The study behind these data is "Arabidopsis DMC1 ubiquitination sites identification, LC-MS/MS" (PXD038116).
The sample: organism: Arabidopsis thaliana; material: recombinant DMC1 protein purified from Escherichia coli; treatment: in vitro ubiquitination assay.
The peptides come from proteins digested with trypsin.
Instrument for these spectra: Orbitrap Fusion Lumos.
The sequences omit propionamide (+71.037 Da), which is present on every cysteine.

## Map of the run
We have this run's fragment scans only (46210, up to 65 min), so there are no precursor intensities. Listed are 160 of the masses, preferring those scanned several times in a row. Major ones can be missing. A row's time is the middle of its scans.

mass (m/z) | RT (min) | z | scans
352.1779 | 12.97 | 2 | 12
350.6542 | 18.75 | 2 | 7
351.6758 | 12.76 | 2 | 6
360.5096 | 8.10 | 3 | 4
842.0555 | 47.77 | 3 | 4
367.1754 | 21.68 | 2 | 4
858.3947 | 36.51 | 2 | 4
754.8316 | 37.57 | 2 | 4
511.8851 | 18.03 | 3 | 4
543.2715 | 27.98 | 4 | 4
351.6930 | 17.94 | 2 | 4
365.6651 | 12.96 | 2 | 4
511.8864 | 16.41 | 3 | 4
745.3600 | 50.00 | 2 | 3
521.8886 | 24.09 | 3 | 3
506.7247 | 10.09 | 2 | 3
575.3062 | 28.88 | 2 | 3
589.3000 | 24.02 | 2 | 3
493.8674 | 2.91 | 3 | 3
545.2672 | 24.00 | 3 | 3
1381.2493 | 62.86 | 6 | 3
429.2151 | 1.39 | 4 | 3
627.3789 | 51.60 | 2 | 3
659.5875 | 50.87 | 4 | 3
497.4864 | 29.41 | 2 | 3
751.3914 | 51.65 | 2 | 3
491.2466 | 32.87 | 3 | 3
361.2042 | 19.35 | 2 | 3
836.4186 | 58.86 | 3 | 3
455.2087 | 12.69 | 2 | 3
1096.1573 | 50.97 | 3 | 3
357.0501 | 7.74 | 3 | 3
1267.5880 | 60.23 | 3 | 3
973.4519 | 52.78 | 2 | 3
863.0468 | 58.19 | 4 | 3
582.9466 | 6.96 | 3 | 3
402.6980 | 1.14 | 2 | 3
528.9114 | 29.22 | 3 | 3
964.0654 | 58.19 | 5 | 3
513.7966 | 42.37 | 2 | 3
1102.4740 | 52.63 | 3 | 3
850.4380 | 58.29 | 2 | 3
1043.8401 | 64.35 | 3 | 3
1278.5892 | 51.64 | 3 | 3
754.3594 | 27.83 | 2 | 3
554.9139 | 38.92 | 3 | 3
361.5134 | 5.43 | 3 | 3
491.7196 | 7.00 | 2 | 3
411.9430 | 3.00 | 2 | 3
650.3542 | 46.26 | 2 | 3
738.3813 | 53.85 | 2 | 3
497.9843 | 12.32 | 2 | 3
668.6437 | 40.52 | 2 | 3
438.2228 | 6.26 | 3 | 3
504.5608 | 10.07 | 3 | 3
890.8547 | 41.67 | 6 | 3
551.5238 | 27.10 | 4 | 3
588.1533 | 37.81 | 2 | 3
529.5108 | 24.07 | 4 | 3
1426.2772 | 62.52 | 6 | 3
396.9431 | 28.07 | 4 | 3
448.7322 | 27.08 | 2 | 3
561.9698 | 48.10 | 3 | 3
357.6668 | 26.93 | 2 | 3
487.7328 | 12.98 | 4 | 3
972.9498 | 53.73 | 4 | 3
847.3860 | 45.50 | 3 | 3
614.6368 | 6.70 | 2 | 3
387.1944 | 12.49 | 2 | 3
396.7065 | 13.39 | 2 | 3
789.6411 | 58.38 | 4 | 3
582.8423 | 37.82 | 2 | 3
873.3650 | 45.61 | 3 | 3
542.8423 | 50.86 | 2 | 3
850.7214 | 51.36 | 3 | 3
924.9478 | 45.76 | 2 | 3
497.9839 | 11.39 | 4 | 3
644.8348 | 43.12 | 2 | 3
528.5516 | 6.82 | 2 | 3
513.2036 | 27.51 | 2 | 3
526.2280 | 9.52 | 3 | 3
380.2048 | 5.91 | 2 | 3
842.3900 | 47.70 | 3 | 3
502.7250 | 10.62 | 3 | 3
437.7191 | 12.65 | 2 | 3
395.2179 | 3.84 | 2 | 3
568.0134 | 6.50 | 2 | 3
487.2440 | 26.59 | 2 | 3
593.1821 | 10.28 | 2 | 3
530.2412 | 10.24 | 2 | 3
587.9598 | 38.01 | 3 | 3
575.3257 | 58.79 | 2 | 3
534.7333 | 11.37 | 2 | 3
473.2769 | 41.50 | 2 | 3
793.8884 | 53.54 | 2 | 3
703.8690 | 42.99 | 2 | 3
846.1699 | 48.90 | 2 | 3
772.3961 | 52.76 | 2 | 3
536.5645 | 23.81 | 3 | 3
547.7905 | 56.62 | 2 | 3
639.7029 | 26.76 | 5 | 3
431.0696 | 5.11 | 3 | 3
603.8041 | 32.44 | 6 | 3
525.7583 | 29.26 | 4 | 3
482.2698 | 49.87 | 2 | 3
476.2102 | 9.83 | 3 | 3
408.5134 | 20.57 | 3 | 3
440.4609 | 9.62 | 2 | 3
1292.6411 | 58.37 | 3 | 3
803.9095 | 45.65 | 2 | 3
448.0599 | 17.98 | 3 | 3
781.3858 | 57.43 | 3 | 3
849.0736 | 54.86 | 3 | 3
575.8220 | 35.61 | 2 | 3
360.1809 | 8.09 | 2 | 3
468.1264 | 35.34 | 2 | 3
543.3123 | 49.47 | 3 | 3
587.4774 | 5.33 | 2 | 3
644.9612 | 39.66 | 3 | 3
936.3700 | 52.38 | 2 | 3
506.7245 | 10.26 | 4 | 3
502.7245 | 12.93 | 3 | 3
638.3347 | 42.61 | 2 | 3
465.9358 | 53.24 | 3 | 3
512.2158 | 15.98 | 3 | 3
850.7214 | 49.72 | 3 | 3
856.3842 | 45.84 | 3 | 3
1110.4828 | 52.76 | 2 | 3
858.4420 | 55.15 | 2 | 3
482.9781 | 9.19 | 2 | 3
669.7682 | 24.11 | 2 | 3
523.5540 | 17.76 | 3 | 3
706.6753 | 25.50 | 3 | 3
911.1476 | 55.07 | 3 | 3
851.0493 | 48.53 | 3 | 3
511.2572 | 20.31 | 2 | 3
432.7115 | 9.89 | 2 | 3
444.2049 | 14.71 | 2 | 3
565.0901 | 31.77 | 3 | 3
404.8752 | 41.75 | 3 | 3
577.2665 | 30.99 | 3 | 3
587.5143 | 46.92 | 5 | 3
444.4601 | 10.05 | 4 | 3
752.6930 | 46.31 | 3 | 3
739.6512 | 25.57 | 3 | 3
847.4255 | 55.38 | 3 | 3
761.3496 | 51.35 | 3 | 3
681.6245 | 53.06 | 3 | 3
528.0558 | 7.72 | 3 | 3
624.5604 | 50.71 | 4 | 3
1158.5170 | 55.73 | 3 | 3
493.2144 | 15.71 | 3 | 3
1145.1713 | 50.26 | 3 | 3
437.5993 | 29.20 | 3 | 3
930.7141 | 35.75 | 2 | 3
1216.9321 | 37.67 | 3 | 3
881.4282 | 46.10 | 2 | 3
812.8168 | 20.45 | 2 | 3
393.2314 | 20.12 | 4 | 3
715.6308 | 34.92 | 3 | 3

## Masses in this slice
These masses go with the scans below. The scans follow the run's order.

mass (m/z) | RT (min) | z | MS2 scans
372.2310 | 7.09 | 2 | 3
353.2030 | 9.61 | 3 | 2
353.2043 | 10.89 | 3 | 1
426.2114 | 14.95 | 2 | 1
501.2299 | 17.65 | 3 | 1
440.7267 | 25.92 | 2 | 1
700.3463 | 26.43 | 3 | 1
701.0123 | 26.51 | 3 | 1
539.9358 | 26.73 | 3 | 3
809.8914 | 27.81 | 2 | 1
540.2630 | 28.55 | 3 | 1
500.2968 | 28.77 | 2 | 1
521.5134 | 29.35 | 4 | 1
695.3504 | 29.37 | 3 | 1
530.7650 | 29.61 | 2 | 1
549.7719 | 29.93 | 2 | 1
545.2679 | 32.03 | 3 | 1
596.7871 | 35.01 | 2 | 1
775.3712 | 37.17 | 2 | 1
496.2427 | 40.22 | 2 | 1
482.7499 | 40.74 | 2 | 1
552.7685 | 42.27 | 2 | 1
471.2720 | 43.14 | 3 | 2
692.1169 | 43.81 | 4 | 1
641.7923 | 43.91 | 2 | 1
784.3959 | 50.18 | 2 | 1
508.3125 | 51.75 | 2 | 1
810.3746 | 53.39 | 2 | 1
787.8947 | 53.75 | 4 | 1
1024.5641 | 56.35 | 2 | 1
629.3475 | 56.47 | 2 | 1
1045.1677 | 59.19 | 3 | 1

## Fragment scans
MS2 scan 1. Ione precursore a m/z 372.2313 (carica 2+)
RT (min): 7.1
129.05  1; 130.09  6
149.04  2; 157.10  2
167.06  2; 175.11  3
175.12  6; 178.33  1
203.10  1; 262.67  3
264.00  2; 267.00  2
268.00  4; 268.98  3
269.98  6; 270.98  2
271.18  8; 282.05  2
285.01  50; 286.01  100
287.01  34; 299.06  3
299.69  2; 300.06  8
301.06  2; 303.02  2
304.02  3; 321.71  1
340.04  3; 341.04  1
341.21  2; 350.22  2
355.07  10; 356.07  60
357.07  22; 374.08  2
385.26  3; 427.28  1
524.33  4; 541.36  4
Fragment matches: none
Putative peptide: no peptide assigned

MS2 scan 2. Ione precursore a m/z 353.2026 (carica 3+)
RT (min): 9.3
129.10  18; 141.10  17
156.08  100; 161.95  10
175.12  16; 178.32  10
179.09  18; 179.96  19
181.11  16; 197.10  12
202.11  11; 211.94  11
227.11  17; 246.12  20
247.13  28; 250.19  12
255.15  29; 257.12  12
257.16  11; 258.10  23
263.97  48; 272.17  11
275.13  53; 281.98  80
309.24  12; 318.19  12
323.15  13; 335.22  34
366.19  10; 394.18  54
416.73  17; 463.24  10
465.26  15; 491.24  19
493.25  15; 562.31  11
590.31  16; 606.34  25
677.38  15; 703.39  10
Fragment matches: 227.11 (y2 +HA), 416.73 (y9²⁺), 465.26 (y10²⁺ +P)
Putative peptide: KPAGGHVLAHA
Confidence in the match: 65%
Other contenders: another sequence or form (35%)

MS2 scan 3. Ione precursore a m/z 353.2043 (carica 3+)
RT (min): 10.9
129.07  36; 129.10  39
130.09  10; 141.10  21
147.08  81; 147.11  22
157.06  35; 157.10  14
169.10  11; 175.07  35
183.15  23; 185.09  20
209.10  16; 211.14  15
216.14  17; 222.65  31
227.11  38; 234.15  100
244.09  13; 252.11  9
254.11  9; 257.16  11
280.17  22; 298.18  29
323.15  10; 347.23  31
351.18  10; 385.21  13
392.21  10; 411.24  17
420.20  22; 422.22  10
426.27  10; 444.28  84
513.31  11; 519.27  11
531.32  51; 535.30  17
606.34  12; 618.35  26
Fragment matches: 227.11 (y2 +HA), 411.24 (b5), 209.10 (y2-H2O), 280.17 (b3-NH3), 169.10 (b4-NH3²⁺)
Putative peptide: KPAGGHVLAHA
Confidence in the match: 55%
Other contenders: another sequence or form (45%)

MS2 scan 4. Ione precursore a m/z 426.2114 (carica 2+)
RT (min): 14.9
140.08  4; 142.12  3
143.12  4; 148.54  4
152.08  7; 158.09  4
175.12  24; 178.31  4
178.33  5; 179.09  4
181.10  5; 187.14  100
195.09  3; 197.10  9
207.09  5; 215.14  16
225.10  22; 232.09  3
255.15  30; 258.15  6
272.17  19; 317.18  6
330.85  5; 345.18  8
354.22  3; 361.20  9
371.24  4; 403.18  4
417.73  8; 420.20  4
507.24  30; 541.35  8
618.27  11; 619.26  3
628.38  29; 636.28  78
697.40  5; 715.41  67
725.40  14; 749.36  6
Fragment matches: 175.12 (y1 +R), 420.20 (y3 +CA), 507.24 (y4 +S), 636.28 (y5 +E), 749.36 (y6 +L), 215.14 (b2 +TL), 158.09 (y1-NH3), 403.18 (y3-NH3), 618.27 (y5-H2O), 187.14 (a2)
Putative peptide: TLESCAR selected as M+1
Confidence in the match: 99%

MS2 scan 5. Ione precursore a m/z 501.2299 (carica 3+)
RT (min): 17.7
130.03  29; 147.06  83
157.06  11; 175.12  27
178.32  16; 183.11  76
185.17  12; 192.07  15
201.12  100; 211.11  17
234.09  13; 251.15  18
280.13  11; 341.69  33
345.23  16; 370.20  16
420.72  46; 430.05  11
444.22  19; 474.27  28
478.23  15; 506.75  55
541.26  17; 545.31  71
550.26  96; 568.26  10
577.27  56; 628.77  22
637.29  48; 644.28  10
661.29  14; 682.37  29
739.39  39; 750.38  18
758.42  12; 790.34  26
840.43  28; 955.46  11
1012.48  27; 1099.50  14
Fragment matches: 175.12 (y1 +R), 345.23 (y3 +AV), 474.27 (y4 +E), 545.31 (y5 +A), 682.37 (y6 +H), 341.69 (y6²⁺), 739.39 (y7 +G), 370.20 (y7²⁺), 840.43 (y8 +T), 420.72 (y8²⁺), 955.46 (y9 +D), 478.23 (y9²⁺), 1012.48 (y10 +G), 506.75 (y10²⁺), 550.26 (y11²⁺ +S), 637.29 (y12²⁺ +C), 541.26 (y11-H2O²⁺), 628.77 (y12-NH3²⁺), 211.11 (b2-H2O), 201.12 (a2)
Putative peptide: EVCSGDTGHAEAVR
Confidence in the match: 99%

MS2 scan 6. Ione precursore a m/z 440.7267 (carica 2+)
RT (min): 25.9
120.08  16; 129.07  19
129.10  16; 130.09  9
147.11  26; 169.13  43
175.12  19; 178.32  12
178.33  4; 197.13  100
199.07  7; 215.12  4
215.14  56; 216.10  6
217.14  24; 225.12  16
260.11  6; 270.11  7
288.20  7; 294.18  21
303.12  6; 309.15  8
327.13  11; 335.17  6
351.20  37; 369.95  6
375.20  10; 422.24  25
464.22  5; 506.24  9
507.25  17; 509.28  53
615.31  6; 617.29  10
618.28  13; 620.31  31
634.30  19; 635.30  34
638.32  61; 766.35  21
Fragment matches: 147.11 (y1 +K), 294.18 (y2 +F), 351.20 (y3 +G), 422.24 (y4 +A), 509.28 (y5 +S), 638.32 (y6 +E), 129.10 (y1-H2O), 130.09 (y1-NH3), 620.31 (y6-H2O), 225.12 (b2-H2O), 215.14 (a2), 129.07 (AG internal), 216.10 (SAG internal), 120.08 (imm F)
Putative peptide: EIESAGFK
Confidence in the match: 98%

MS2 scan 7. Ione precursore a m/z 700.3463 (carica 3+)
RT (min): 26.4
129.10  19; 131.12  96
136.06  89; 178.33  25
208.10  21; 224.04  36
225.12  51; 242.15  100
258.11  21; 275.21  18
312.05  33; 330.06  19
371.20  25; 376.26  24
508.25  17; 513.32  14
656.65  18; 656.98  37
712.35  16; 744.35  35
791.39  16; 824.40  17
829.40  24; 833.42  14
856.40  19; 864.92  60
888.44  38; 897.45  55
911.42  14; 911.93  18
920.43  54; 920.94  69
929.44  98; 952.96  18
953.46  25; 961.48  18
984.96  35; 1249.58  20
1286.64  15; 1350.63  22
Fragment matches: 275.21 (y2 +KK), 376.26 (y3 +T), 513.32 (y4 +H), 791.39 (y6 +M[Oxidation]M), 961.48 (y8 +GL), 1249.58 (y10 +CN), 1350.63 (y11 +T), 744.35 (y12²⁺ +H), 829.40 (y14²⁺ +GI), 864.92 (y15²⁺ +A), 929.44 (y16²⁺ +E), 242.15 (b2 +LQ), 371.20 (b3 +E), 129.10 (y1-H2O), 1286.64 (y11-CH4SO), 712.35 (y12-CH4SO²⁺), 856.40 (y15-NH3²⁺), 897.45 (y16-CH4SO²⁺), 920.43 (y16-H2O²⁺), 920.94 (y16-NH3²⁺), 984.96 (y17-NH3²⁺), 225.12 (b2-NH3), 833.42 (b8-NH3), 258.11 (QE internal)
Putative peptide: LQEAGIHTCNGLM[Oxidation]MHTKK
Confidence in the match: 55%
Other contenders: LQEAGIHTCNGLMM[Oxidation]HTKK (45%)
Localization is not certain.

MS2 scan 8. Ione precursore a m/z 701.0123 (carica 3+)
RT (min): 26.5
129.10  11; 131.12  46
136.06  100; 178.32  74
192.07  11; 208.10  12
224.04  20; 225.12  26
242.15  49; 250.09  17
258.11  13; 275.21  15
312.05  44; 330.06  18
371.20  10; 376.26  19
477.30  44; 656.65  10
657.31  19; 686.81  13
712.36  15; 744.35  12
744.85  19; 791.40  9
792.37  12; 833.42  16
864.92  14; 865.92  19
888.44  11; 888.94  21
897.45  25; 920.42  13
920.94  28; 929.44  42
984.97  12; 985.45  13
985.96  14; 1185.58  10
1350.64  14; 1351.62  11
Fragment matches: 275.21 (y2 +KK), 376.26 (y3 +T), 791.40 (y6 +M[Oxidation]MH), 1350.64 (y11), 744.35 (y12²⁺ +H), 864.92 (y15²⁺ +AGI), 929.44 (y16²⁺ +E), 242.15 (b2 +LQ), 371.20 (b3 +E), 129.10 (y1-H2O), 712.36 (y12-CH4SO²⁺), 792.37 (y13-NH3²⁺), 897.45 (y16-CH4SO²⁺), 920.94 (y16-NH3²⁺), 984.97 (y17-NH3²⁺), 225.12 (b2-NH3), 833.42 (b8-NH3), 258.11 (EAG internal), 744.85 (y12²⁺+i)
Putative peptide: LQEAGIHTCNGLM[Oxidation]MHTKK selected as M+2
Confidence in the match: 55%
Other contenders: LQEAGIHTCNGLMM[Oxidation]HTKK selected as M+2 (35%)
Localization is not certain.

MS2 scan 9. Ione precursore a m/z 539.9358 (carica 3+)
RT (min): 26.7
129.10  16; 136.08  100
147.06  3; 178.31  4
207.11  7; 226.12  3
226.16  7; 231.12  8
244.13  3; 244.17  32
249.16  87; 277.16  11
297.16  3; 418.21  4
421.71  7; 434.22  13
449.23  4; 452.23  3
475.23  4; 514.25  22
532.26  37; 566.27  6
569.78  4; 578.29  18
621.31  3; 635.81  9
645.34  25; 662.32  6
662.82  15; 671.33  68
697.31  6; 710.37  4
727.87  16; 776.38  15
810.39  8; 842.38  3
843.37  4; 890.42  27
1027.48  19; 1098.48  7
Fragment matches: 244.17 (y2 +PK), 418.21 (y3 +C), 475.23 (y4 +G), 532.26 (y5 +G), 645.34 (y6 +L), 776.38 (y7 +M), 890.42 (y8 +N), 1027.48 (y9 +H), 514.25 (y9²⁺), 578.29 (y10²⁺ +K), 635.81 (y11²⁺ +D), 671.33 (y12²⁺ +A), 727.87 (y13²⁺ +I), 277.16 (b2 +YI), 421.71 (b7²⁺), 129.10 (y1-H2O), 226.16 (y2-H2O), 569.78 (y10-NH3²⁺), 662.32 (y12-H2O²⁺), 662.82 (y12-NH3²⁺), 710.37 (b6-H2O), 249.16 (a2), 244.13 (DK internal), 452.23 (ADKH internal), 136.08 (imm Y)
Putative peptide: YIADKHNMLGGCPK
Confidence in the match: 99%

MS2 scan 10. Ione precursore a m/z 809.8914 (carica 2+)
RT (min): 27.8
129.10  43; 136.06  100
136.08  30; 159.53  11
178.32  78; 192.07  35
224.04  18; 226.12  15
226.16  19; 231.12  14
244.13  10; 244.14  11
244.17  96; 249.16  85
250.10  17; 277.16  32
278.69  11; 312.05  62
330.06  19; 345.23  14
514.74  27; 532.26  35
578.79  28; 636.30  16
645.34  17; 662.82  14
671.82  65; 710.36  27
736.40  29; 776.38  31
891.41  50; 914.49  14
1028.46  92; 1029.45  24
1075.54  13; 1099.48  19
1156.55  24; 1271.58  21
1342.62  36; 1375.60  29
Against scan 9, this peptide measures about 0.98 Da heavier. Recurring here: scan 9's b2, y2, y5, y6 and y7. Shifted by that mass, divided by the ion's charge: that scan's y8 to 891.41, y9 to 1028.46, y9²⁺ to 514.74, y10²⁺ to 578.79, y11²⁺ to 636.30.
Fragment matches: 244.17 (y2 +PK), 532.26 (y5 +GGC), 645.34 (y6 +L), 776.38 (y7 +M), 891.41 (y8 +N[Deamidated]), 1028.46 (y9 +H), 514.74 (y9²⁺), 1156.55 (y10 +K), 578.79 (y10²⁺), 1271.58 (y11 +D), 636.30 (y11²⁺), 1342.62 (y12 +A), 671.82 (y12²⁺), 277.16 (b2 +YI), 1375.60 (b12), 129.10 (y1-H2O), 226.16 (y2-H2O), 662.82 (y12-H2O²⁺), 710.36 (b6-H2O), 249.16 (a2), 244.13 (DK internal), 136.08 (imm Y)
Putative peptide: YIADKHN[Deamidated]MLGGCPK
Confidence in the match: 99%

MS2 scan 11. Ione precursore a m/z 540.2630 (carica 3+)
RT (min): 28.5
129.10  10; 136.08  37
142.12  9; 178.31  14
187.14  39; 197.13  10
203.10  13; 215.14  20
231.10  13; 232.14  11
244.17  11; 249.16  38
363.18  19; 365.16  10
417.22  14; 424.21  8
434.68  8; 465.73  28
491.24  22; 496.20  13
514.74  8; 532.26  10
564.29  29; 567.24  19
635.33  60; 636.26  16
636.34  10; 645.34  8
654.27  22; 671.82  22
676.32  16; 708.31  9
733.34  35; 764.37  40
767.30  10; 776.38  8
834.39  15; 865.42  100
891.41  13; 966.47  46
The same neutral mass as scan 10, in a different charge state. The peaks in common include scan 10's y2, y5, y6, y7, y8, y9²⁺ and y12²⁺.
Fragment matches: 244.17 (y2 +PK), 532.26 (y5 +GGC), 645.34 (y6 +L), 776.38 (y7 +M), 891.41 (y8 +N[Deamidated]), 514.74 (y9²⁺ +H), 671.82 (y12²⁺ +ADK), 129.10 (y1-H2O), 249.16 (a2), 136.08 (imm Y)
Putative peptide: YIADKHN[Deamidated]MLGGCPK
Confidence in the match: 95%

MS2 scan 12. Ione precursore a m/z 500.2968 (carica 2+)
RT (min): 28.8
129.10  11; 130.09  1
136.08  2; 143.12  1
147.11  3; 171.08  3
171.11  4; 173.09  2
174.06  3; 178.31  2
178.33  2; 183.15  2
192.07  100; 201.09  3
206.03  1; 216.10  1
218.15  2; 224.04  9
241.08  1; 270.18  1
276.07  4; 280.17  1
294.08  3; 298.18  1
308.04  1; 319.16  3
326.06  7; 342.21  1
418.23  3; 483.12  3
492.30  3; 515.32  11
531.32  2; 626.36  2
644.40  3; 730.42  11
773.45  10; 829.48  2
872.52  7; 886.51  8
Fragment matches: 147.11 (y1 +K), 218.15 (y2 +A), 515.32 (y5 +PTV), 730.42 (y7 +SQ), 829.48 (y8 +V), 886.51 (y9 +G), 171.11 (b2 +LG), 270.18 (b3 +V), 129.10 (y1-H2O), 130.09 (y1-NH3), 626.36 (y6-NH3), 143.12 (a2)
Putative peptide: LGVSQPTVAK
Confidence in the match: 99%

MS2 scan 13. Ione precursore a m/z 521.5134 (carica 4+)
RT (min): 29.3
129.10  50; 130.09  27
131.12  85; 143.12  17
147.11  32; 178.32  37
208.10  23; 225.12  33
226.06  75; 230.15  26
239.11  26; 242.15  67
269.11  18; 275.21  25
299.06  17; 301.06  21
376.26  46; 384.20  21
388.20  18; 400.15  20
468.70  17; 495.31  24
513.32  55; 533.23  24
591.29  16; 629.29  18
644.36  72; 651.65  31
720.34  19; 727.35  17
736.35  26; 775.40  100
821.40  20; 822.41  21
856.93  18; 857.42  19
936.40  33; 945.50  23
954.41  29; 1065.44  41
Fragment matches: 147.11 (y1 +K), 275.21 (y2 +K), 376.26 (y3 +T), 513.32 (y4 +H), 644.36 (y5 +M), 775.40 (y6 +M), 388.20 (y6²⁺), 945.50 (y8 +GL), 736.35 (y12²⁺), 821.40 (y14²⁺ +GI), 856.93 (y15²⁺ +A), 242.15 (b2 +LQ), 720.34 (b13²⁺), 129.10 (y1-H2O), 130.09 (y1-NH3), 495.31 (y4-H2O), 727.35 (y12-H2O²⁺), 225.12 (b2-NH3), 230.15 (TK internal), 239.11 (HT internal), 269.11 (MH internal), 400.15 (MMH internal)
Putative peptide: LQEAGIHTCNGLMMHTKK
Confidence in the match: 99%

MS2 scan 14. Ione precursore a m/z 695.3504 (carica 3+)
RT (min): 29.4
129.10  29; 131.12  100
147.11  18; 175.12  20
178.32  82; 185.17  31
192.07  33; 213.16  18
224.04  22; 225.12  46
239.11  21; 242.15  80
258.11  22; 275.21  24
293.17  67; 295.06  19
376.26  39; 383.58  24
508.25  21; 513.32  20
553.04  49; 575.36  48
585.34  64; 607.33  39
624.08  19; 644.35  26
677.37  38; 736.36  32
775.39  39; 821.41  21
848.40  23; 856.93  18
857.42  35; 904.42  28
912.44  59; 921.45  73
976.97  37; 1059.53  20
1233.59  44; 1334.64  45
Fragment matches: 147.11 (y1 +K), 275.21 (y2 +K), 376.26 (y3 +T), 644.35 (y5 +MH), 775.39 (y6 +M), 1233.59 (y10), 1334.64 (y11 +T), 736.36 (y12²⁺ +H), 821.41 (y14²⁺ +GI), 856.93 (y15²⁺ +A), 921.45 (y16²⁺ +E), 242.15 (b2 +LQ), 129.10 (y1-H2O), 848.40 (y15-NH3²⁺), 912.44 (y16-H2O²⁺), 976.97 (y17-NH3²⁺), 225.12 (b2-NH3), 239.11 (HT internal), 258.11 (QE internal)
Putative peptide: LQEAGIHTCNGLMMHTKK selected as M+1
Confidence in the match: 99%

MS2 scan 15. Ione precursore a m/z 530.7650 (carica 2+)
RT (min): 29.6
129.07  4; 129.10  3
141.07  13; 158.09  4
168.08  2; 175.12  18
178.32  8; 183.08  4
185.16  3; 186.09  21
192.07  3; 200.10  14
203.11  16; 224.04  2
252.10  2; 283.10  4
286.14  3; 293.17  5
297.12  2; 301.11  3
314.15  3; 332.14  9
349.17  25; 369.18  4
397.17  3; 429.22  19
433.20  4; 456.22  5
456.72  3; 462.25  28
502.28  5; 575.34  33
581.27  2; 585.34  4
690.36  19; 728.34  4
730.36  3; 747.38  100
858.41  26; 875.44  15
Fragment matches: 175.12 (y1 +R), 349.17 (y2 +C), 462.25 (y3 +L), 575.34 (y4 +L), 690.36 (y5 +D), 747.38 (y6 +G), 875.44 (y7 +Q), 186.09 (b3 +GGA), 314.15 (b4 +Q), 332.14 (y2-NH3), 730.36 (y6-NH3), 858.41 (y7-NH3), 429.22 (y7-H2O²⁺), 168.08 (b3-H2O), 297.12 (b4-NH3), 581.27 (b7-H2O), 158.09 (a3), 129.07 (GA internal), 200.10 (AQ internal), 301.11 (QGD internal)
Putative peptide: GGAQGDLLCR
Confidence in the match: 99%

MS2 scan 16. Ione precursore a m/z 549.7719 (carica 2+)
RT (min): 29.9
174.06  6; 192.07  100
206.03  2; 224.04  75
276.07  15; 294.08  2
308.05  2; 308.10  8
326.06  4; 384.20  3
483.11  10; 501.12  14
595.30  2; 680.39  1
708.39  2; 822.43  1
Fragment matches: 384.20 (b3 +VFH), 595.30 (b5 +PN), 708.39 (b6 +I), 822.43 (b7 +N), 680.39 (a6)
Putative peptide: VFHPNINSNG
Confidence in the match: 85%
Other contenders: another sequence or form (15%)

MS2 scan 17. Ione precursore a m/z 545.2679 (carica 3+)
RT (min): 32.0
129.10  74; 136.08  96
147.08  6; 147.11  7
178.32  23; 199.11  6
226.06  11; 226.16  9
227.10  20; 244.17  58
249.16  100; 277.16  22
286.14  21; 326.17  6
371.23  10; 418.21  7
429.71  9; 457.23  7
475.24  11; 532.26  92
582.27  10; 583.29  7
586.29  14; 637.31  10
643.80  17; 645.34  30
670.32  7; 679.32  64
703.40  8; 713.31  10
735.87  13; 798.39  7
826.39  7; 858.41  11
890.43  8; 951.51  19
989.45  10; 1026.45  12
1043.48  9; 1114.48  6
Compared with scan 9, this peptide measures about 16.00 Da heavier. The peaks in common include that scan's b2, y2, y3, y4, y5, y6 and y8. Moved by the same mass, divided by the ion's charge: scan 9's b7²⁺ to 429.71, y9 to 1043.48, y10²⁺ to 586.29, y11²⁺ to 643.80, y12²⁺ to 679.32.
Fragment matches: 147.11 (y1 +K), 244.17 (y2 +P), 418.21 (y3 +C), 475.24 (y4 +G), 532.26 (y5 +G), 645.34 (y6 +L), 890.43 (y8 +NM), 1043.48 (y9 +H[Oxidation]), 586.29 (y10²⁺ +K), 643.80 (y11²⁺ +D), 679.32 (y12²⁺ +A), 735.87 (y13²⁺ +I), 277.16 (b2 +YI), 858.41 (b7), 429.71 (b7²⁺), 989.45 (b8 +M), 129.10 (y1-H2O), 226.16 (y2-H2O), 1026.45 (y9-NH3), 670.32 (y12-H2O²⁺), 249.16 (a2), 136.08 (imm Y)
Putative peptide: YIADKH[Oxidation]NMLGGCPK
Confidence in the match: 75%
Other contenders: YIADKHNM[Oxidation]LGGCPK (20%)
Localization is not certain.

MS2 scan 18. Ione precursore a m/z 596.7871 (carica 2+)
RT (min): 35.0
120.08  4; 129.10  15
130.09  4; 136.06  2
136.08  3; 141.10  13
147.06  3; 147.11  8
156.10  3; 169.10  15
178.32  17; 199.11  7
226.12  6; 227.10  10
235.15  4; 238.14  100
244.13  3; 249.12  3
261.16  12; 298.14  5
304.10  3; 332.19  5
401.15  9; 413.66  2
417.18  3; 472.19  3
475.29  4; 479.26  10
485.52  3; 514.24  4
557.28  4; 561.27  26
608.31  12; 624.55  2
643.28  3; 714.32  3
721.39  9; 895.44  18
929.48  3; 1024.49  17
Fragment matches: 147.11 (y1 +K), 261.16 (y2 +N), 332.19 (y3 +A), 479.26 (y4 +F), 608.31 (y5 +E), 721.39 (y6 +I), 895.44 (y7 +C), 1024.49 (y8 +E), 561.27 (y9²⁺ +P), 169.10 (b2 +AP), 298.14 (b3 +E), 472.19 (b4 +C), 714.32 (b6 +IE), 129.10 (y1-H2O), 130.09 (y1-NH3), 244.13 (y2-NH3), 141.10 (a2), 199.11 (PE-CO internal), 227.10 (PE internal), 304.10 (EC internal), 401.15 (PEC internal), 417.18 (ECI internal), 514.24 (PECI internal), 643.28 (PECIE internal), 120.08 (imm F)
Putative peptide: APECIEFANK
Confidence in the match: 99%

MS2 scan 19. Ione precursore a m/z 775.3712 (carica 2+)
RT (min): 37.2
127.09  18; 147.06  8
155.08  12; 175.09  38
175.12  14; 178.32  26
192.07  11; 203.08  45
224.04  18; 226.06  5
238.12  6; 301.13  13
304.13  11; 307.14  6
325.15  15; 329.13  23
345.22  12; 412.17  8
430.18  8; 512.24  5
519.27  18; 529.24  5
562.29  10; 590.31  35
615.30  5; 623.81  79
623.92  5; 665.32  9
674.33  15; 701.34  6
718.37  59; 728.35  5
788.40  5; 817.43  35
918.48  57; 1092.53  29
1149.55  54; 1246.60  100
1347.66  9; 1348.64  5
Fragment matches: 175.12 (y1 +R), 345.22 (y3 +GL), 519.27 (y4 +C), 590.31 (y5 +A), 718.37 (y6 +Q), 817.43 (y7 +V), 918.48 (y8 +T), 1092.53 (y9 +C), 1149.55 (y10 +G), 1246.60 (y11 +P), 623.81 (y11²⁺), 1347.66 (y12 +T), 674.33 (y12²⁺), 203.08 (b2 +AM), 304.13 (b3 +T), 701.34 (y6-NH3), 665.32 (y12-H2O²⁺), 175.09 (a2), 127.09 (PG-CO internal), 155.08 (PG internal), 329.13 (PGC internal), 430.18 (TPGC internal), 529.24 (PGCTV internal)
Putative peptide: AMTPGCTVQACGLR
Confidence in the match: 99%

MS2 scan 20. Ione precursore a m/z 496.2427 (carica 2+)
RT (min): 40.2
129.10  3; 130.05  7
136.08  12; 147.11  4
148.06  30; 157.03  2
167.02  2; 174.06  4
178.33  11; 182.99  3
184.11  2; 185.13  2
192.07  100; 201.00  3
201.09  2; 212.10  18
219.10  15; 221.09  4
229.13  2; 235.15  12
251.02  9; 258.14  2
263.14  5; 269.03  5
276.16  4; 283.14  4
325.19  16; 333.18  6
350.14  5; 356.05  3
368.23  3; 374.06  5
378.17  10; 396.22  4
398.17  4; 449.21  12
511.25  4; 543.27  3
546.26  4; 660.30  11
Fragment matches: 148.06 (y1 +E), 219.10 (y2 +A), 543.27 (y5 +PNL), 263.14 (b2 +VY), 378.17 (b3 +D), 449.21 (b4 +A), 546.26 (b5 +P), 660.30 (b6 +N), 130.05 (y1-H2O), 201.09 (y2-H2O), 235.15 (a2), 283.14 (APN internal), 325.19 (PNL internal), 350.14 (YDA internal), 396.22 (APNL internal), 398.17 (DAPN internal), 136.08 (imm Y)
Putative peptide: VYDAPNLAE
Confidence in the match: 99%

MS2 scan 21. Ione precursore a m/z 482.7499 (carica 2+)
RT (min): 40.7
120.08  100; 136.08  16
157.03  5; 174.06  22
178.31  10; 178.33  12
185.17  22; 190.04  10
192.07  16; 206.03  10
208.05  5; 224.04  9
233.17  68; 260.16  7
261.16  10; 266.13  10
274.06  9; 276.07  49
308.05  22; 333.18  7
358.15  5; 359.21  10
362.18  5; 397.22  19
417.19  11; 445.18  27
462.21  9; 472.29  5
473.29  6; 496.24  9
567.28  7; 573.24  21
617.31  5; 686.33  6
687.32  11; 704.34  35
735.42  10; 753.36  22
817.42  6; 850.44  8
Fragment matches: 260.16 (y2 +QL), 397.22 (y3 +H), 617.31 (y5 +GY), 704.34 (y6 +S), 817.42 (y7 +L), 261.16 (b2 +FL), 686.33 (y6-H2O), 687.32 (b6-H2O), 233.17 (a2), 266.13 (HQ internal), 358.15 (GYH internal), 445.18 (SGYH internal), 120.08 (imm F), 136.08 (imm Y)
Putative peptide: FLSGYHQL
Confidence in the match: 99%
Likely co-fragmented peptide: VIWAYGEK [z=2] - 333.18 (y3), 496.24 (y4), 567.28 (y5), 753.36 (y6)

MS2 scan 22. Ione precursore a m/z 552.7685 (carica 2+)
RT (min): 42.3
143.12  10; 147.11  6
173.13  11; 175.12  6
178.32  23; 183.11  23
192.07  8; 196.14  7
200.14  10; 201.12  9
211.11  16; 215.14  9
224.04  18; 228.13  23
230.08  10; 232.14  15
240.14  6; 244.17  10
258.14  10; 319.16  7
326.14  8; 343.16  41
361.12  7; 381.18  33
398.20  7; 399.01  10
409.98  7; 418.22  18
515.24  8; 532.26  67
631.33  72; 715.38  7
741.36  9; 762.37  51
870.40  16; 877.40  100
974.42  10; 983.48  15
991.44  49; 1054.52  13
Fragment matches: 175.12 (y1 +R), 232.14 (y2 +G), 418.22 (y3 +W), 532.26 (y4 +N), 631.33 (y5 +V), 762.37 (y6 +M), 877.40 (y7 +D), 991.44 (y8 +N), 228.13 (b2 +LN), 343.16 (b3 +D), 515.24 (y4-NH3), 974.42 (y8-NH3), 211.11 (b2-NH3), 326.14 (b3-NH3), 200.14 (a2), 230.08 (ND internal), 361.12 (NDM internal)
Putative peptide: LNDMVNWGR
Confidence in the match: 99%

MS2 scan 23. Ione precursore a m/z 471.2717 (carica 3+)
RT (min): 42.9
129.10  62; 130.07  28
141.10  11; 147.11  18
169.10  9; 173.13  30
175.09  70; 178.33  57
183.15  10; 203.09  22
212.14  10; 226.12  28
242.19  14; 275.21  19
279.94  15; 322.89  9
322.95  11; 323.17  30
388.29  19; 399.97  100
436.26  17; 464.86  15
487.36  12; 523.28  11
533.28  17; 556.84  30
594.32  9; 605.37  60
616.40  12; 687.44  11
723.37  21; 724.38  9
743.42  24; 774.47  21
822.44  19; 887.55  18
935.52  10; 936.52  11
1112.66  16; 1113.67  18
Fragment matches: 147.11 (y1 +K), 275.21 (y2 +K), 388.29 (y3 +L), 487.36 (y4 +V), 616.40 (y5 +E), 687.44 (y6 +A), 774.47 (y7 +S), 887.55 (y8 +I), 1112.66 (y10 +PQ), 556.84 (y10²⁺), 605.37 (y11²⁺ +P), 203.09 (b2 +MA), 129.10 (y1-H2O), 175.09 (a2), 323.17 (PPQ internal), 436.26 (PPQI internal), 594.32 (PPQISA internal), 1113.67 (y10+i)
Putative peptide: MAPPQISAEVLKK
Confidence in the match: 99%

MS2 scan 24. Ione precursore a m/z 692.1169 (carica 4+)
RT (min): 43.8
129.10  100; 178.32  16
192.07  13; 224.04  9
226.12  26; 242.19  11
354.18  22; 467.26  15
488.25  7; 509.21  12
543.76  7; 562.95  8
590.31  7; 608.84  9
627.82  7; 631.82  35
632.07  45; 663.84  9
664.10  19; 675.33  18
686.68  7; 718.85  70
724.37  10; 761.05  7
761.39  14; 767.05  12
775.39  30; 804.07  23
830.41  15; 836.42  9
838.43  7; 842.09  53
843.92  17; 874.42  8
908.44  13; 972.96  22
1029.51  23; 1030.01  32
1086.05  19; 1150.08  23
Fragment matches: 590.31 (y5), 675.33 (y13²⁺), 718.85 (y14²⁺ +S), 775.39 (y15²⁺ +I), 843.92 (y16²⁺ +H), 562.95 (y16³⁺), 908.44 (y17²⁺ +E), 972.96 (y18²⁺ +E), 1029.51 (y19²⁺ +I), 686.68 (y19³⁺), 1086.05 (y20²⁺ +I), 724.37 (y20³⁺), 1150.08 (y21²⁺ +Q), 767.05 (y21³⁺), 842.09 (y23³⁺ +PQ), 631.82 (y23⁴⁺), 663.84 (y24⁴⁺ +K), 242.19 (b2 +IK), 608.84 (b10²⁺), 226.12 (PQ internal), 354.18 (PQQ internal), 467.26 (PQQI internal), 632.07 (y23⁴⁺+i), 664.10 (y24⁴⁺+i), 1030.01 (y19²⁺+i)
Putative peptide: IKPQQIIEEHISGSAATSERPGFNR
Confidence in the match: 90%

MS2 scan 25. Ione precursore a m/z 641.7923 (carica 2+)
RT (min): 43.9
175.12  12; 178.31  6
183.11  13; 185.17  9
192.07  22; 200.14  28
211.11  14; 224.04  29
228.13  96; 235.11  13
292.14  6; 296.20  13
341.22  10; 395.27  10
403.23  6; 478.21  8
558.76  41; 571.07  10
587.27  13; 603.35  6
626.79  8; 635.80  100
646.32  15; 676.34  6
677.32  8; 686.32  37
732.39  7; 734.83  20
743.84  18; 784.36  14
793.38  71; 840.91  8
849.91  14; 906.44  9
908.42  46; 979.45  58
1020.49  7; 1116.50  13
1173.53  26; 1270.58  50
Fragment matches: 175.12 (y1 +R), 603.35 (y5), 732.39 (y6 +E), 906.44 (y7 +C), 1020.49 (y8 +N), 235.11 (a2)
Putative peptide: DFNCEDIISR
Confidence in the match: 90%

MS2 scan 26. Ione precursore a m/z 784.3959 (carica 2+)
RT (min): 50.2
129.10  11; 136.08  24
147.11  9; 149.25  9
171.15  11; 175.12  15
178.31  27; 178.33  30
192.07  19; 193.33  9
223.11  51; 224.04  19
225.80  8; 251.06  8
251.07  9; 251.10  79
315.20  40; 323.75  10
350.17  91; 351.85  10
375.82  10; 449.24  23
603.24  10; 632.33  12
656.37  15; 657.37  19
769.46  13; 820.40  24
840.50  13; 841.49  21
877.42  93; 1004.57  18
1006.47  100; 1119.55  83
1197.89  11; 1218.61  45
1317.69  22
Fragment matches: 175.12 (y1 +R), 632.33 (y5), 820.40 (y7 +GM), 877.42 (y8 +G), 1006.47 (y9 +E), 1119.55 (y10 +I), 1218.61 (y11 +V), 1317.69 (y12 +V), 251.10 (b2 +SY), 350.17 (b3 +V), 449.24 (b4 +V), 223.11 (a2), 136.08 (imm Y)
Putative peptide: SYVVIEGGMTNLER
Confidence in the match: 99%

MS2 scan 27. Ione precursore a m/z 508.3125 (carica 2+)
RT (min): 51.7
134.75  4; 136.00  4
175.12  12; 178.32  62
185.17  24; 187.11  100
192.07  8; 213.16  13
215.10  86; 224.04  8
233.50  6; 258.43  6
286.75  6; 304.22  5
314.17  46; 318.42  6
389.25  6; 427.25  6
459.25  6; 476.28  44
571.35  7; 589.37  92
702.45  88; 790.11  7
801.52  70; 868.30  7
Fragment matches: 175.12 (y1 +R), 389.25 (y3 +TL), 476.28 (y4 +S), 589.37 (y5 +I), 702.45 (y6 +I), 801.52 (y7 +V), 215.10 (b2 +DV), 314.17 (b3 +V), 427.25 (b4 +I), 459.25 (y4-NH3), 571.35 (y5-H2O), 187.11 (a2), 185.17 (VI-CO internal), 213.16 (VI internal)
Putative peptide: DVVIISTLR
Confidence in the match: 99%

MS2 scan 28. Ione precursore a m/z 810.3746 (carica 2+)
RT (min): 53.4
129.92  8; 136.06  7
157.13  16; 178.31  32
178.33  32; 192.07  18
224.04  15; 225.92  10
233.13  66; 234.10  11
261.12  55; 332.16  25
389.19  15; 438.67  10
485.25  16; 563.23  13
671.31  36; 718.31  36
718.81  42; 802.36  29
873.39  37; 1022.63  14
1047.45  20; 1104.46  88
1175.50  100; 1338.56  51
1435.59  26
Fragment matches: 485.25 (y3 +YFR), 671.31 (y5 +GE), 802.36 (y6 +M), 873.39 (y7 +A), 1047.45 (y8 +C), 1104.46 (y9 +G), 1175.50 (y10 +A), 1338.56 (y11 +Y), 718.31 (y12²⁺ +P), 157.13 (a2), 233.13 (PY-CO internal), 261.12 (PY internal), 332.16 (APY internal), 718.81 (y12²⁺+i)
Putative peptide: LAPYAGCAMGEYFR
Confidence in the match: 99%

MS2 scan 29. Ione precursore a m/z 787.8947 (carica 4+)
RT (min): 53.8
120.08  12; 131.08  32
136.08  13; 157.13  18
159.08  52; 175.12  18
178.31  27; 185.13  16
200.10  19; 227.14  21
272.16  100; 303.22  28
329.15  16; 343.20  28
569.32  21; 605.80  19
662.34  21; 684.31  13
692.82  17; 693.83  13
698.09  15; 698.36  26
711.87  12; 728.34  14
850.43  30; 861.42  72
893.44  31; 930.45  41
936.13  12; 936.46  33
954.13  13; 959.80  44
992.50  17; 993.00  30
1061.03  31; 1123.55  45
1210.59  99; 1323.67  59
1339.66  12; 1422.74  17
Fragment matches: 175.12 (y1 +R), 303.22 (y2 +K), 569.32 (y4 +HE), 698.36 (y5 +E), 861.42 (y6 +Y), 1123.55 (y8 +YV), 1210.59 (y9 +S), 605.80 (y9²⁺), 1323.67 (y10 +L), 662.34 (y10²⁺), 1422.74 (y11 +V), 711.87 (y11²⁺), 992.50 (y17²⁺), 1061.03 (y18²⁺ +H), 850.43 (y22³⁺), 1339.66 (y23²⁺ +E), 893.44 (y23³⁺), 936.13 (y24³⁺ +Q), 959.80 (y25³⁺ +A), 159.08 (b2 +SA), 272.16 (b3 +L), 343.20 (b4 +A), 131.08 (a2), 157.13 (AL-CO internal), 185.13 (AL internal), 200.10 (AQ internal), 329.15 (AQE internal), 120.08 (imm F), 136.08 (imm Y), 936.46 (y24³⁺+i), 993.00 (y17²⁺+i)
Putative peptide: SALAQEATQQHGTQGFAVLSYVYEHEKR
Confidence in the match: 99%

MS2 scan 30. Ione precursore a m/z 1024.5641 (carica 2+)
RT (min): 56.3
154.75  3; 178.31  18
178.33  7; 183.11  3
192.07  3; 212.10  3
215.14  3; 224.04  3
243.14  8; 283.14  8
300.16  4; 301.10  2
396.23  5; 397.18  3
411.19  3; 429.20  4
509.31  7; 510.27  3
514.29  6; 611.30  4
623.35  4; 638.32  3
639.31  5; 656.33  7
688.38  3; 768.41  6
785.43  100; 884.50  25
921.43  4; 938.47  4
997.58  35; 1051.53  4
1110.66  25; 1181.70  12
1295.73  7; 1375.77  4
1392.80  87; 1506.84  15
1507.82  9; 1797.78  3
Fragment matches: 688.38 (y6), 785.43 (y7 +P), 884.50 (y8 +V), 997.58 (y9 +L), 1110.66 (y10 +I), 1181.70 (y11 +A), 1295.73 (y12 +N), 1392.80 (y13 +P), 1506.84 (y14 +N), 243.14 (b2 +LE), 429.20 (b4 +EG), 656.33 (b6 +LN), 938.47 (b9 +PNA), 1051.53 (b10 +I), 768.41 (y7-NH3), 1375.77 (y13-NH3), 411.19 (b4-H2O), 638.32 (b6-H2O), 639.31 (b6-NH3), 921.43 (b9-NH3), 215.14 (a2), 212.10 (NP internal), 283.14 (PNA internal), 396.23 (PNAI internal), 397.18 (NPNA internal), 509.31 (PNAIL internal), 510.27 (PQQGV internal)
Putative peptide: LEEGLNPNAILVPQQGVTR
Confidence in the match: 99%

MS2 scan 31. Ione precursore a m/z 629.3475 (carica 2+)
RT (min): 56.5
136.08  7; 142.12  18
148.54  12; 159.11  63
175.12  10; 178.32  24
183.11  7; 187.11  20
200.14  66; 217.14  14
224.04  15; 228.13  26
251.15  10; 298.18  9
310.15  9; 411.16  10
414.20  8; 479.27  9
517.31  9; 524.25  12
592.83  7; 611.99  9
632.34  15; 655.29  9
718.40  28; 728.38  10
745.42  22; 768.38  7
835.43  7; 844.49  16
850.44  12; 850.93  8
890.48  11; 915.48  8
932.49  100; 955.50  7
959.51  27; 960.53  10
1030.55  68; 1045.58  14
Fragment matches: 175.12 (y1 +R), 517.31 (y5), 632.34 (y6 +D), 745.42 (y7 +L), 844.49 (y8 +V), 959.51 (y9 +D), 1030.55 (y10 +A), 228.13 (b2 +NI), 414.20 (b4 +AD), 200.14 (a2)
Putative peptide: NIADVLDATVAR
Confidence in the match: 99%

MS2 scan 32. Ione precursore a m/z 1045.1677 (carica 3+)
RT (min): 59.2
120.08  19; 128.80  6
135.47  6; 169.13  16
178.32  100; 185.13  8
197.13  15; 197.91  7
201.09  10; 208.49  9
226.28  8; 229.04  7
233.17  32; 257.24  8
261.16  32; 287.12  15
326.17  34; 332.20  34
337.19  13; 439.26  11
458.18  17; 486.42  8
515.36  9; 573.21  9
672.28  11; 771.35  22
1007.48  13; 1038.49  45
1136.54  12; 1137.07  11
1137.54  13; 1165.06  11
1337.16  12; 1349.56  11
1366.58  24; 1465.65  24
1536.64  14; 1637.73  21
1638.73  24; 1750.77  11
Fragment matches: 287.12 (y2 +HM), 201.09 (y3²⁺ +N), 458.18 (y4 +G), 573.21 (y5 +D), 672.28 (y6 +V), 771.35 (y7 +V), 1007.48 (y9 +HV), 1366.58 (y12 +EDD), 1465.65 (y13 +V), 1637.73 (y15 +TA), 1038.49 (y19²⁺), 1136.54 (y21²⁺ +PV), 1165.06 (y22²⁺ +G), 261.16 (b2 +FL), 332.20 (b3 +A), 1349.56 (y12-NH3), 233.17 (a2), 169.13 (PV-CO internal), 185.13 (LA internal), 197.13 (PV internal), 326.17 (PVE internal), 439.26 (PVEI internal), 120.08 (imm F), 1638.73 (y15+i)
Putative peptide: FLAETDQGPVPVEITAVEDDHVVVDGNHM
Confidence in the match: 99%

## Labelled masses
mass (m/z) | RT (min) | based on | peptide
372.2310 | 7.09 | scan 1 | unknown
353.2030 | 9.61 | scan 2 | KPAGGHVLAHA (uncertain)
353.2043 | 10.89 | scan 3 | KPAGGHVLAHA (uncertain)
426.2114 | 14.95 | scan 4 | TLESCAR selected as M+1
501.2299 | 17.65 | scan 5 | EVCSGDTGHAEAVR
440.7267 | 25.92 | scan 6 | EIESAGFK
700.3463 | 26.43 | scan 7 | LQEAGIHTCNGLM[Oxidation]MHTKK (site uncertain)
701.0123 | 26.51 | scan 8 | LQEAGIHTCNGLM[Oxidation]MHTKK selected as M+2 (site uncertain)
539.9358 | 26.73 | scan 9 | YIADKHNMLGGCPK
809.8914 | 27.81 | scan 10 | YIADKHN[Deamidated]MLGGCPK
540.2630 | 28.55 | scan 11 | YIADKHN[Deamidated]MLGGCPK
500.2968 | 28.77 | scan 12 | LGVSQPTVAK
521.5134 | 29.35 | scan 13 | LQEAGIHTCNGLMMHTKK
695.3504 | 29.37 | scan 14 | LQEAGIHTCNGLMMHTKK selected as M+1
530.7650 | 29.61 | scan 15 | GGAQGDLLCR
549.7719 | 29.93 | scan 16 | VFHPNINSNG
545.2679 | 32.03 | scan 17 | YIADKH[Oxidation]NMLGGCPK (site uncertain)
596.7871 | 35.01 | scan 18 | APECIEFANK
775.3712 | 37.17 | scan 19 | AMTPGCTVQACGLR
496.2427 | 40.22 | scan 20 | VYDAPNLAE
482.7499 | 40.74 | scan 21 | FLSGYHQL
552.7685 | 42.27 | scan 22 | LNDMVNWGR
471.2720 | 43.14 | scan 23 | MAPPQISAEVLKK
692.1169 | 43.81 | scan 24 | IKPQQIIEEHISGSAATSERPGFNR
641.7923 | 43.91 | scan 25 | DFNCEDIISR
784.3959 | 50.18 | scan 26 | SYVVIEGGMTNLER
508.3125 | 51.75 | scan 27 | DVVIISTLR
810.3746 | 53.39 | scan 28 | LAPYAGCAMGEYFR
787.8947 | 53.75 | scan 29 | SALAQEATQQHGTQGFAVLSYVYEHEKR
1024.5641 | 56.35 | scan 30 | LEEGLNPNAILVPQQGVTR
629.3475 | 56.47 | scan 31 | NIADVLDATVAR
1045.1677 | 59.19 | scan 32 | FLAETDQGPVPVEITAVEDDHVVVDGNHM